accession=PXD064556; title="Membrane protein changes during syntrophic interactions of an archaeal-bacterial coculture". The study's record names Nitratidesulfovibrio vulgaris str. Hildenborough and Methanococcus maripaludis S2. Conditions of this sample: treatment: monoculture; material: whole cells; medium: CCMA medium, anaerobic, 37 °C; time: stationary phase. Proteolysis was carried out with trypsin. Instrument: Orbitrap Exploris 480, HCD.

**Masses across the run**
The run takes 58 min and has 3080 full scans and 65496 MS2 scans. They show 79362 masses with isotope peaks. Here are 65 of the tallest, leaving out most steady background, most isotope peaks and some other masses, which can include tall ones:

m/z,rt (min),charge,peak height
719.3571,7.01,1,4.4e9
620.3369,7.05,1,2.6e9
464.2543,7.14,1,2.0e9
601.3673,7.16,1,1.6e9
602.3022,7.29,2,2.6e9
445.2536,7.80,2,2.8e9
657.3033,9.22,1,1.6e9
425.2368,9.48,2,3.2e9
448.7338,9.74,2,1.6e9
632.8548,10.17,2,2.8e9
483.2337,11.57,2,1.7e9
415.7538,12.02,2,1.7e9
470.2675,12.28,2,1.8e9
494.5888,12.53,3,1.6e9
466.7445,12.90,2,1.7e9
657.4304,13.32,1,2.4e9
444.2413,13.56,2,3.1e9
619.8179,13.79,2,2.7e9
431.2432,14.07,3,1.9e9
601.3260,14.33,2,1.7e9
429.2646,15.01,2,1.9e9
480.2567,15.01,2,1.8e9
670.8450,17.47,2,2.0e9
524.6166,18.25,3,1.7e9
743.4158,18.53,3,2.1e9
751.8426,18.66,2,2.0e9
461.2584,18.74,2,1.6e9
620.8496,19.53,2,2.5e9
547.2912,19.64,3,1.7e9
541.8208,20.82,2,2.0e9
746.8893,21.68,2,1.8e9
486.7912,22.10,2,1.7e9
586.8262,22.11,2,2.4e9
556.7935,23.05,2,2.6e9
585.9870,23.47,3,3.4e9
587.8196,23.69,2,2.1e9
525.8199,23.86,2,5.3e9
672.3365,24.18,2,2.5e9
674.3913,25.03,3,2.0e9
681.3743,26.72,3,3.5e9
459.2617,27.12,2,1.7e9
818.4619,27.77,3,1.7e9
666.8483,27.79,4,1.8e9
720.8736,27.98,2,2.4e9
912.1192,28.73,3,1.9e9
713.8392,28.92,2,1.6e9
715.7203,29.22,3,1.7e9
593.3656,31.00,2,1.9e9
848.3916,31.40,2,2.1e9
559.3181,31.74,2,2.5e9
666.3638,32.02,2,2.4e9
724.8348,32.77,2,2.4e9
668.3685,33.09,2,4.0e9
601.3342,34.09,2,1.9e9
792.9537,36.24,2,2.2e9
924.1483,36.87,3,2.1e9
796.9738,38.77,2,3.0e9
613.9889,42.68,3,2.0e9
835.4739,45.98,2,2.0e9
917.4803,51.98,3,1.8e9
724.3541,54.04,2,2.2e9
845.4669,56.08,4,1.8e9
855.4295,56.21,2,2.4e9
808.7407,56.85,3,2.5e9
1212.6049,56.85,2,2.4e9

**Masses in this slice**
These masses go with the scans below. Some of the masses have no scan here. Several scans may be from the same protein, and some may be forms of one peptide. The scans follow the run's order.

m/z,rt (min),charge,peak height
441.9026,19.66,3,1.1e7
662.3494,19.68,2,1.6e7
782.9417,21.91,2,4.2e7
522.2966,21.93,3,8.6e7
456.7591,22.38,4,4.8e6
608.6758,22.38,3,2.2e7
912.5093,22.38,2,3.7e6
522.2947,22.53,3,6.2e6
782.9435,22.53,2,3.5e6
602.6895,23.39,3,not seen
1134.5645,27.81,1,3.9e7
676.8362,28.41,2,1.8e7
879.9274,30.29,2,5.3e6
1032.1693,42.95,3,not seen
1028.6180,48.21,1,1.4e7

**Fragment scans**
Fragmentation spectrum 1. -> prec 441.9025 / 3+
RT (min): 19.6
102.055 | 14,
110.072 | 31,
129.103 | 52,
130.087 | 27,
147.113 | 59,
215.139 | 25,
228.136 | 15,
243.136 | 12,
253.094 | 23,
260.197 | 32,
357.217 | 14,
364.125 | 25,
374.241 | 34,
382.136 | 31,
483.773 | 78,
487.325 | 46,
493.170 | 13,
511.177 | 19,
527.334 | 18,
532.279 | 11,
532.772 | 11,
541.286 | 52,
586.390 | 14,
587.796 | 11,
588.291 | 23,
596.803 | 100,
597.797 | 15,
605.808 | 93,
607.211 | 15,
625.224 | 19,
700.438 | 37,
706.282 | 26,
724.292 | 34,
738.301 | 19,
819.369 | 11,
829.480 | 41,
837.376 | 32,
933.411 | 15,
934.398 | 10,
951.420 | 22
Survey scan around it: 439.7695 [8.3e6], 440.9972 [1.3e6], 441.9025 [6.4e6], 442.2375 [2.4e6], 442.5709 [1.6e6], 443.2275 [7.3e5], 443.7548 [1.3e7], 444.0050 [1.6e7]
Possible sequences:
- IEDHENVLNLK: 99%
Identified fragments:
102.06 → immonium E
110.07 → immonium H
129.10 → y1-H2O
130.09 → y1-NH3
147.11 → y1
215.14 → a2
228.14 → internal-LN
243.14 → b2
253.09 → internal-DH
260.20 → y2
357.22 → y3-NH3
364.13 → internal-EDH-H2O
374.24 → y3
382.14 → internal-EDH
483.77 → y8 2+
487.33 → y4
511.18 → internal-EDHE
532.28 → y9-H2O 2+
532.77 → y9-NH3 2+
541.29 → y9 2+
586.39 → y5
596.80 → y10-H2O 2+
605.81 → y10 2+
700.44 → y6
738.30 → b6
819.37 → b7-H2O
829.48 → y7
837.38 → b7

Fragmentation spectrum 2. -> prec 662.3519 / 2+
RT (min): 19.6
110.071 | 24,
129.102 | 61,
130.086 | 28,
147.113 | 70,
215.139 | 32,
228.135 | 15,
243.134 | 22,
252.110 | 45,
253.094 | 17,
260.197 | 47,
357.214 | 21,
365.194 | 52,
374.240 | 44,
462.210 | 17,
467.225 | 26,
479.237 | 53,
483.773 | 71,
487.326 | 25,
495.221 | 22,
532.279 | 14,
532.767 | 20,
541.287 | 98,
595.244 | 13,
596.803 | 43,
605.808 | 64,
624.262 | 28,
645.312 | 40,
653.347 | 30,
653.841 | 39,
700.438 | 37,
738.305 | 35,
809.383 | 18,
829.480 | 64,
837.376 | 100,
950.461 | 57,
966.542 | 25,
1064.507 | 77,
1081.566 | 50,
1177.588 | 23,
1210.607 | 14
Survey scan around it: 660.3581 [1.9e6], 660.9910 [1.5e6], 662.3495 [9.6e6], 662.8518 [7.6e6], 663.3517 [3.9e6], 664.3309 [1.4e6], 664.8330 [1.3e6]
The same neutral mass as scan 1, at another charge and at about the same time. The peaks in common include that scan's y2, y3, y4, y6, y7, y8 2+, y9 2+ and y10 2+.
Possible sequences:
- IEDHENVLNLK: 99%
Identified fragments:
110.07 → immonium H
129.10 → y1-H2O
130.09 → y1-NH3
147.11 → y1
215.14 → a2
228.14 → internal-LN
243.13 → b2
253.09 → internal-DH
260.20 → y2
357.21 → y3-NH3
374.24 → y3
467.23 → b8-NH3 2+
483.77 → y8 2+
487.33 → y4
495.22 → b4
532.28 → y9-H2O 2+
541.29 → y9 2+
596.80 → y10-H2O 2+
605.81 → y10 2+
624.26 → b5
653.35 → precursor-H2O 2+
653.84 → precursor-NH3 2+
700.44 → y6
738.31 → b6
809.38 → a7
829.48 → y7
837.38 → b7
950.46 → b8
966.54 → y8
1064.51 → b9
1081.57 → y9
1177.59 → b10
1210.61 → y10

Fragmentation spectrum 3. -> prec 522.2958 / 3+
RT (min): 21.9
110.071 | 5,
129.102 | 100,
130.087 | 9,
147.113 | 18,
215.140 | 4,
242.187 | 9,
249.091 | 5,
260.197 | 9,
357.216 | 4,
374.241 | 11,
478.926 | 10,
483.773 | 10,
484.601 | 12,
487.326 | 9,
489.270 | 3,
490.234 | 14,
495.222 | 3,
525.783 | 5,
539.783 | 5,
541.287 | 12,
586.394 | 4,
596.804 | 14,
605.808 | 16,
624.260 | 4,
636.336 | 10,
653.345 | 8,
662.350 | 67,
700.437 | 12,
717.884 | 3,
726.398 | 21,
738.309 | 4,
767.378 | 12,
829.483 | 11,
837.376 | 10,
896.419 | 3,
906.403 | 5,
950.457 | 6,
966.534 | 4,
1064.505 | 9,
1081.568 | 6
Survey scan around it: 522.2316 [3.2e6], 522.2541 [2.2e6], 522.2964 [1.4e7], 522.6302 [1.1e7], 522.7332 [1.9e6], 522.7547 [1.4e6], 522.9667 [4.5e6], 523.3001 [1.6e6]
Compared with scan 2, the neutral mass is about 241.18 Da heavier. Recurring here: that scan's y4, y6, y7, y8, y8 2+, y9, y9 2+ and y10 2+.
Possible sequences:
- LKIEDHENVLNLK: 99%
Identified fragments:
110.07 → immonium H
129.10 → y1-H2O
130.09 → y1-NH3
147.11 → y1
242.19 → b2
260.20 → y2
357.22 → y3-NH3
374.24 → y3
483.77 → y8 2+
484.60 → y12 3+
487.33 → y4
495.22 → internal-IEDH
539.78 → b9 2+
541.29 → y9 2+
586.39 → y5
596.80 → y10-H2O 2+
605.81 → y10 2+
653.35 → b11 2+
662.35 → y11 2+
700.44 → y6
717.88 → y12-NH3 2+
726.40 → y12 2+
829.48 → y7
966.53 → y8
1081.57 → y9
Looks chimeric with: M[+15.9949]EMFDNIK, 2+, precursor 522.23. Ions: y4 489.27, y5 636.34, y6 767.38, y7 896.42

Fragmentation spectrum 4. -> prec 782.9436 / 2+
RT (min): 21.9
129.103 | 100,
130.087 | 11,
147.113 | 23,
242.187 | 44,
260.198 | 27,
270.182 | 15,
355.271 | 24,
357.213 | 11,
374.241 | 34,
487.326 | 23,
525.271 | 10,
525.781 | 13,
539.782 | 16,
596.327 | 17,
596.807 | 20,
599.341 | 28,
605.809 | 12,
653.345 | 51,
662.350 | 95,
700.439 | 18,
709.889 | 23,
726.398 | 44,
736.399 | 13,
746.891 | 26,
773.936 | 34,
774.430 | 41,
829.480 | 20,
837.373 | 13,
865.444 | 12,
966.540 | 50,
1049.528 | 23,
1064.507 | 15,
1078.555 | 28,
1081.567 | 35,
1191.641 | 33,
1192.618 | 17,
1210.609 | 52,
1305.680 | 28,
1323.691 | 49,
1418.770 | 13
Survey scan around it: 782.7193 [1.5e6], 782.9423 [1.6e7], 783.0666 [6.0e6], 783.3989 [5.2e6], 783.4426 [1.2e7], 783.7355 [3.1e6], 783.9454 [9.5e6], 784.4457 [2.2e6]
Same neutral mass as scan 3, at another charge and at about the same time. Shared peaks include that scan's y4, y6, y7, y8, y9, y10 2+, y11 2+ and y12 2+.
Possible sequences:
- LKIEDHENVLNLK: 99%
Identified fragments:
129.10 → y1-H2O
130.09 → y1-NH3
147.11 → y1
242.19 → b2
260.20 → y2
355.27 → b3
357.21 → y3-NH3
374.24 → y3
487.33 → y4
539.78 → b9 2+
596.33 → b10 2+
596.81 → y10-H2O 2+
599.34 → b5
605.81 → y10 2+
653.35 → b11 2+
662.35 → y11 2+
700.44 → y6
709.89 → b12 2+
726.40 → y12 2+
736.40 → b6
773.94 → precursor-H2O 2+
774.43 → precursor-NH3 2+
829.48 → y7
865.44 → b7
966.54 → y8
1078.56 → b9
1081.57 → y9
1191.64 → b10
1210.61 → y10
1305.68 → b11
1323.69 → y11
1418.77 → b12

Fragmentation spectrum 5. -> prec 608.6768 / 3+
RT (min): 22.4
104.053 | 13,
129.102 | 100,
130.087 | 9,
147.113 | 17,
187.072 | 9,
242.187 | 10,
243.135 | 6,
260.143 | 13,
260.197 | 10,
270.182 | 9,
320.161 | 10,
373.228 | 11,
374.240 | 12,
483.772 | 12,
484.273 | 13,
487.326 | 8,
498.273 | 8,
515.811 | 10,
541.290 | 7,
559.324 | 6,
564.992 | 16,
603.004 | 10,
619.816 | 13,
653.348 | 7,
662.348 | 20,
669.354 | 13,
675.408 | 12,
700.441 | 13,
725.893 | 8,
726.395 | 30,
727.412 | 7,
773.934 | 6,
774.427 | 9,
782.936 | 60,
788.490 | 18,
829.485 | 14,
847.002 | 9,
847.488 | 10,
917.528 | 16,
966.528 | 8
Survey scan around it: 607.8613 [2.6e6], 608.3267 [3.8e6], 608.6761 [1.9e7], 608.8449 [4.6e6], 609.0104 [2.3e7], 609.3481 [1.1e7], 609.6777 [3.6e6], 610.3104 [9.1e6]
Compared with scan 4, this peptide measures about 259.14 Da heavier. Shared peaks include scan 4's y2, y3, y4, y6, y7, y8, y11 2+ and y12 2+. Moved by the same mass, divided by the ion's charge: that scan's b9 2+ to 669.35 (b11 2+ here), b10 2+ to 725.89 (b12 2+ here).
Possible sequences:
- MKLKIEDHENVLNLK: 99%
Identified fragments:
104.05 → immonium M
129.10 → y1-H2O
130.09 → y1-NH3
147.11 → y1
242.19 → y2-H2O
243.14 → internal-IE
260.14 → b2
260.20 → y2
373.23 → b3
374.24 → y3
483.77 → y8 2+
484.27 → y8 2+ isotope
487.33 → y4
498.27 → b8 2+
541.29 → y9 2+
564.99 → y14 3+
603.00 → precursor-NH3 3+
619.82 → b10 2+
653.35 → y11-H2O 2+
662.35 → y11 2+
669.35 → b11 2+
700.44 → y6
725.89 → b12 2+
726.40 → y12 2+
773.93 → y13-H2O 2+
774.43 → y13-NH3 2+
782.94 → y13 2+
829.49 → y7
847.00 → y14 2+
966.53 → y8

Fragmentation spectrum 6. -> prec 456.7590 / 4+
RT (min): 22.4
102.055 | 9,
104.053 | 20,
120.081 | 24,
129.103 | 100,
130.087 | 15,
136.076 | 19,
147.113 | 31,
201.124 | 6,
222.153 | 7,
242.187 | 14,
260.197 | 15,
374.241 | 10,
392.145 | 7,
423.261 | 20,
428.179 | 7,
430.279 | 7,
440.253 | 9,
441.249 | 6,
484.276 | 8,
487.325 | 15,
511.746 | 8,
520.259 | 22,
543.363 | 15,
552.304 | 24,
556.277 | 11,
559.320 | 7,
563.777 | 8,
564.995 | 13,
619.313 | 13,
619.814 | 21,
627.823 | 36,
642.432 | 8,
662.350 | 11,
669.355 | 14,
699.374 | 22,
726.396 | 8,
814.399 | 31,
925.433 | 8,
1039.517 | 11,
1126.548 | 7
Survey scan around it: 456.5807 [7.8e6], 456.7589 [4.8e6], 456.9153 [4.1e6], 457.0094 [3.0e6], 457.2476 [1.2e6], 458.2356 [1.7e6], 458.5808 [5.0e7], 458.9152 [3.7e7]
The same neutral mass as scan 5, at another charge and at about the same time. Shared peaks include that scan's b11 2+, y1, y2, y3, y4, y11 2+, y12 2+ and y14 3+.
Possible sequences:
- MKLKIEDHENVLNLK: 99%
Identified fragments:
102.06 → immonium E
104.05 → immonium M
129.10 → y1-H2O
130.09 → y1-NH3
147.11 → y1
260.20 → y2
374.24 → y3
441.25 → internal-NVLN
487.33 → y4
565.00 → y14 3+
619.81 → b10 2+
662.35 → y11 2+
669.36 → b11 2+
726.40 → y12 2+
Looks chimeric with: IKSPQDFEYIK, 3+, precursor 456.58. Ions: b2 242.19, y3 423.26, y4 552.30, y5 699.37, y6 814.40, y8 1039.52, y9 1126.55

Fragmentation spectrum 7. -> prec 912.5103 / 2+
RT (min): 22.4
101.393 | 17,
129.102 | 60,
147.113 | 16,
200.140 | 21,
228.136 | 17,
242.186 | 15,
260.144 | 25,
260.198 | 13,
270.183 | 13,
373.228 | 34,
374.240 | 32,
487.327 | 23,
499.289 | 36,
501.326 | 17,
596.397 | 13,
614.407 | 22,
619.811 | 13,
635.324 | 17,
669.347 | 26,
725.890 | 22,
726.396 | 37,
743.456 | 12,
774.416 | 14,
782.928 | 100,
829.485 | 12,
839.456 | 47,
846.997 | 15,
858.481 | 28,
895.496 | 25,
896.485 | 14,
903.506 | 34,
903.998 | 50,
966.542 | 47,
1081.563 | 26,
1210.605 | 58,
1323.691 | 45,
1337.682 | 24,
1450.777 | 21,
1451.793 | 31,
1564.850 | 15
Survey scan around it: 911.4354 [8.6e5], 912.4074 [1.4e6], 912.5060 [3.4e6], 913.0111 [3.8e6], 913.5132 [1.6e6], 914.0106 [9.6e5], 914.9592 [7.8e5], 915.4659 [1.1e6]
The same neutral mass as scan 6, in a different charge state and at about the same time. Recurring here: that scan's b10 2+, b11 2+, y1, y2, y3, y4 and y12 2+.
Possible sequences:
- MKLKIEDHENVLNLK: 99%
Identified fragments:
129.10 → y1-H2O
147.11 → y1
200.14 → internal-LN-CO
228.14 → internal-LN
242.19 → y2-H2O
260.14 → b2
260.20 → y2
373.23 → b3
374.24 → y3
487.33 → y4
501.33 → b4
596.40 → b5-H2O
614.41 → b5
619.81 → b10 2+
669.35 → b11 2+
725.89 → b12 2+
726.40 → y12 2+
743.46 → b6
774.42 → y13-NH3 2+
782.93 → y13 2+
829.49 → y7
839.46 → b14 2+
847.00 → y14 2+
858.48 → b7
903.51 → precursor-H2O 2+
904.00 → precursor-NH3 2+
966.54 → y8
1081.56 → y9
1210.61 → y10
1323.69 → y11
1337.68 → b11
1450.78 → b12
1451.79 → y12
1564.85 → y13

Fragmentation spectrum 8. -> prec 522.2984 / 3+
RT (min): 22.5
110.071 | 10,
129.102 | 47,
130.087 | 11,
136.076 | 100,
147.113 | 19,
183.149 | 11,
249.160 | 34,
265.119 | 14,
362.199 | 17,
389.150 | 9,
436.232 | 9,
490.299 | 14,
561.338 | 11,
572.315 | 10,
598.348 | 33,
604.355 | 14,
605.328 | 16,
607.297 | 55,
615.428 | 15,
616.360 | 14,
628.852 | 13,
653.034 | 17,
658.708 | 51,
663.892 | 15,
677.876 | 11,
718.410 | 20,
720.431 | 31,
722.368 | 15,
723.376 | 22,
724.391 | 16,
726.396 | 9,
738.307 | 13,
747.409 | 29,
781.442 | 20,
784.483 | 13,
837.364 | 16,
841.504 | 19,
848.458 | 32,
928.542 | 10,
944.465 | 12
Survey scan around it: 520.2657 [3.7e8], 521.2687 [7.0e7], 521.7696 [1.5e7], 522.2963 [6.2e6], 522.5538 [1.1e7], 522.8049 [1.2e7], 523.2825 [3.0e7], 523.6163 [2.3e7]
Against scan 2, the neutral mass is about 241.18 Da heavier. The peaks in common include scan 2's b6, b7 and y1. Moved by the same mass, divided by the ion's charge: that scan's y3 to 615.43 (y5 here), y8 2+ to 604.36 (y10 2+ here), y10 2+ to 726.40 (y12 2+ here).
Possible sequences:
- IEDHENVLNLKIK: 90%
Identified fragments:
110.07 → immonium H
129.10 → y1-H2O
130.09 → y1-NH3
147.11 → y1
604.36 → y10 2+
615.43 → y5
726.40 → y12 2+
738.31 → b6
837.36 → b7
Looks chimeric with: LYENKIERLPILDKNTK, 4+, precursor 522.55. Ions: y4 490.30, y5 605.33, y6 718.41, y8 928.54

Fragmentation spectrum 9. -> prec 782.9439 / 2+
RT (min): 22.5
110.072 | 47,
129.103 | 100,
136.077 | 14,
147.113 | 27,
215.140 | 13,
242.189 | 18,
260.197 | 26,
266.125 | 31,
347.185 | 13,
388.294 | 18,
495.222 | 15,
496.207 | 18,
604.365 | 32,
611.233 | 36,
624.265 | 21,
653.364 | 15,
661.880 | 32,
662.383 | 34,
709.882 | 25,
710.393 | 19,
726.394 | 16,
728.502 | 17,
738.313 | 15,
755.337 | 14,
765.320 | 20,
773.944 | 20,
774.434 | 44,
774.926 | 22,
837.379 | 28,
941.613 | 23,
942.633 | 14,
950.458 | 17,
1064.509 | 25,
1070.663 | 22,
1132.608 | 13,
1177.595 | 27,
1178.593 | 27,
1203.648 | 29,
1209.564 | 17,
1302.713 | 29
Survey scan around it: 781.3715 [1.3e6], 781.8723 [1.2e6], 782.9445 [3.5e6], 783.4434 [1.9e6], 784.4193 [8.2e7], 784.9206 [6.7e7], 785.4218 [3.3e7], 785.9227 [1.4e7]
The same neutral mass as scan 8, at another charge and at about the same time. The peaks in common include scan 8's b6, b7, y1, y10 2+ and y12 2+.
Possible sequences:
- IEDHENVLNLKIK: 99%
Identified fragments:
110.07 → immonium H
129.10 → y1-H2O
147.11 → y1
215.14 → a2
242.19 → y2-H2O
260.20 → y2
388.29 → y3
495.22 → b4
604.37 → y10 2+
624.27 → b5
653.36 → y11-NH3 2+
661.88 → y11 2+
662.38 → y11 2+ isotope
709.88 → b12 2+
726.39 → y12 2+
728.50 → y6
738.31 → b6
773.94 → precursor-H2O 2+
774.43 → precursor-NH3 2+
837.38 → b7
941.61 → y8
950.46 → b8
1064.51 → b9
1070.66 → y9
1177.60 → b10
1178.59 → b10 isotope

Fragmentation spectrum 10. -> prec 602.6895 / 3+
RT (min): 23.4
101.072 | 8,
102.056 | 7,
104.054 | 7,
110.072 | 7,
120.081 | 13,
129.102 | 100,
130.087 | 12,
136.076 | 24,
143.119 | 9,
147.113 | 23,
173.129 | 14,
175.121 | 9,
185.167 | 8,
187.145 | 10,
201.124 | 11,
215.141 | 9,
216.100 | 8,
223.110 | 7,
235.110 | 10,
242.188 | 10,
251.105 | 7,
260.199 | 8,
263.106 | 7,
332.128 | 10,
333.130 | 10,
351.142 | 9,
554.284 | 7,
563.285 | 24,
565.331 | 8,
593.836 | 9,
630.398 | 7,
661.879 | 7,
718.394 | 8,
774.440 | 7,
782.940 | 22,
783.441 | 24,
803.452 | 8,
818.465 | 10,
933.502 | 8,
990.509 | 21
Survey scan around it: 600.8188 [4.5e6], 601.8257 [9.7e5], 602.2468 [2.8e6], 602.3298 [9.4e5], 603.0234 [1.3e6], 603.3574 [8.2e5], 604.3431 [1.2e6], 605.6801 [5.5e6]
Relative to scan 9, this peptide measures about 241.17 Da heavier. The peaks in common include scan 9's y1, y2 and y11 2+.
Possible sequences:
- LKIEDHENVLNLKIK: 90%
Identified fragments:
102.06 → immonium E
110.07 → immonium H
129.10 → y1-H2O
130.09 → y1-NH3
147.11 → y1
242.19 → b2
260.20 → y2
661.88 → y11 2+
718.39 → b6-H2O
774.44 → y13-NH3 2+
782.94 → y13 2+
783.44 → y13 2+ isotope

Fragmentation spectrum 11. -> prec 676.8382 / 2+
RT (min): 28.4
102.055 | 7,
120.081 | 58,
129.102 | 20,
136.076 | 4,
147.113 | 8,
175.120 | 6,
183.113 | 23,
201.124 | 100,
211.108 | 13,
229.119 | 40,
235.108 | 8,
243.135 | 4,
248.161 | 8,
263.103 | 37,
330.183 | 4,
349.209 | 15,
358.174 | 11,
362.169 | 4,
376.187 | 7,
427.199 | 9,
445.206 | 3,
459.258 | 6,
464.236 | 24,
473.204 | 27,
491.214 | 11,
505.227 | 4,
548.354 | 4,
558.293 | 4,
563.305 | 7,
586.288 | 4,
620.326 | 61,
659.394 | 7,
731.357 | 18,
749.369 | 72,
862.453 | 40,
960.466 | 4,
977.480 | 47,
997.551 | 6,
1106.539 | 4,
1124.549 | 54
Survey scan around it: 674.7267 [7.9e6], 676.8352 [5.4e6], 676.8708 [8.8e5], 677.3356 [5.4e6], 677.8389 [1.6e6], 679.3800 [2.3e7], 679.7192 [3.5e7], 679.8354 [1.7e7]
Possible sequences:
- EVFDIEGVDTTK: 99%
Identified fragments:
102.06 → a1
120.08 → immonium F
129.10 → y1-H2O
147.11 → y1
201.12 → a2
211.11 → b2-H2O
229.12 → b2
235.11 → internal-FD-CO
243.14 → internal-IE
248.16 → y2
263.10 → internal-FD
349.21 → y3
358.17 → b3-H2O
362.17 → internal-VFD
376.19 → b3
464.24 → y4
473.20 → b4-H2O
491.21 → b4
505.23 → internal-FDIE
563.31 → y5
586.29 → b5-H2O
620.33 → y6
731.36 → y7-H2O
749.37 → y7
862.45 → y8
977.48 → y9
1106.54 → y10-H2O
1124.55 → y10

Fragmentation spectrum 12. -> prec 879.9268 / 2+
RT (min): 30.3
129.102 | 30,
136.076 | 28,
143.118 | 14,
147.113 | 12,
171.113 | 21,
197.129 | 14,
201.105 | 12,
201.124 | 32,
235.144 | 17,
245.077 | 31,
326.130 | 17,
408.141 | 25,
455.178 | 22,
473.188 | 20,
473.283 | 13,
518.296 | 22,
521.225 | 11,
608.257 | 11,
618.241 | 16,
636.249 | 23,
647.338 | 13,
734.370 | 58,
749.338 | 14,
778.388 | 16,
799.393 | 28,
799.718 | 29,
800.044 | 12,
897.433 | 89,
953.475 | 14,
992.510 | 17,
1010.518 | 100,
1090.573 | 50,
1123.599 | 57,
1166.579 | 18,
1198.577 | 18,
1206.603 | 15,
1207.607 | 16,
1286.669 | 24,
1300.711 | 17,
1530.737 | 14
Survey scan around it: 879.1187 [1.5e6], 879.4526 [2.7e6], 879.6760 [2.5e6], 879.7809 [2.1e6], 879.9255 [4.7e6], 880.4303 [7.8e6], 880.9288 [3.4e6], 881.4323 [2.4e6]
Possible sequences:
- EVDEYILYSEGSNIK: 99%
Identified fragments:
129.10 → y1-H2O
136.08 → immonium Y
147.11 → y1
201.12 → a2
245.08 → internal-DE
408.14 → internal-DEY
455.18 → b4-H2O
473.19 → b4
518.30 → y5
521.23 → internal-DEYI
608.26 → a5
618.24 → b5-H2O
636.25 → b5
647.34 → y6
734.37 → y7
749.34 → b6
897.43 → y8
992.51 → y9-H2O
1010.52 → y9
1123.60 → y10
1286.67 → y11
1530.74 → y13

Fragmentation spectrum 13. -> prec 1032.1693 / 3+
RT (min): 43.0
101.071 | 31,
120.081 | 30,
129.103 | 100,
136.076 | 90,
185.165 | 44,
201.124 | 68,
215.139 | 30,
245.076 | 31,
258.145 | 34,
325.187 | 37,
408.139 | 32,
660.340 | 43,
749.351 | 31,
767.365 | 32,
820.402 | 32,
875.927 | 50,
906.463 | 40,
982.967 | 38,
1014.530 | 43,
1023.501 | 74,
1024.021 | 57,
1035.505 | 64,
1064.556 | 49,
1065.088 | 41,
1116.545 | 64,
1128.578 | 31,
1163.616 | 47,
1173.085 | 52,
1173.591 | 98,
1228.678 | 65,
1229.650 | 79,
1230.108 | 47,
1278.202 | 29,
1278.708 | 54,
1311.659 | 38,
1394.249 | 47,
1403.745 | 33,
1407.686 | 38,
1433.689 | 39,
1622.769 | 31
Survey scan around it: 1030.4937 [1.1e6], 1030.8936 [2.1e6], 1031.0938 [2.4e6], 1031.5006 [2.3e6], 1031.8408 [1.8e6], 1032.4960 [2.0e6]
Possible sequences: none found

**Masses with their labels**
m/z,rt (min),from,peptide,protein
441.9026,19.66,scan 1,IEDHENVLNLK,rpo1C
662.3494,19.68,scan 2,IEDHENVLNLK,rpo1C
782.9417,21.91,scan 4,LKIEDHENVLNLK,rpo1C
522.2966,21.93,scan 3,LKIEDHENVLNLK,rpo1C
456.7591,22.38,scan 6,MKLKIEDHENVLNLK,rpo1C
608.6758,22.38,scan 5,MKLKIEDHENVLNLK,rpo1C
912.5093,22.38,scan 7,MKLKIEDHENVLNLK,rpo1C
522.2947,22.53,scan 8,IEDHENVLNLKIK,rpo1C
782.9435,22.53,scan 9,IEDHENVLNLKIK,rpo1C
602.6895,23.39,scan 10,LKIEDHENVLNLKIK,rpo1C
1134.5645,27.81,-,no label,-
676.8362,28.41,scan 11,EVFDIEGVDTTK,rpo1C
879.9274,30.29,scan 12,EVDEYILYSEGSNIK,rpo1C
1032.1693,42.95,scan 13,no label,-
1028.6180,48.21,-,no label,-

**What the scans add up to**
- Scans 1, 2, 3, 4, 5, 6, 7, 8, 9, 10, 11 and 12: 7 peptides of DNA-directed RNA polymerase subunit Rpo1C (rpo1C, Q6LXI7). These scans cover residues 182-198 and 231-257 of its 386 residues.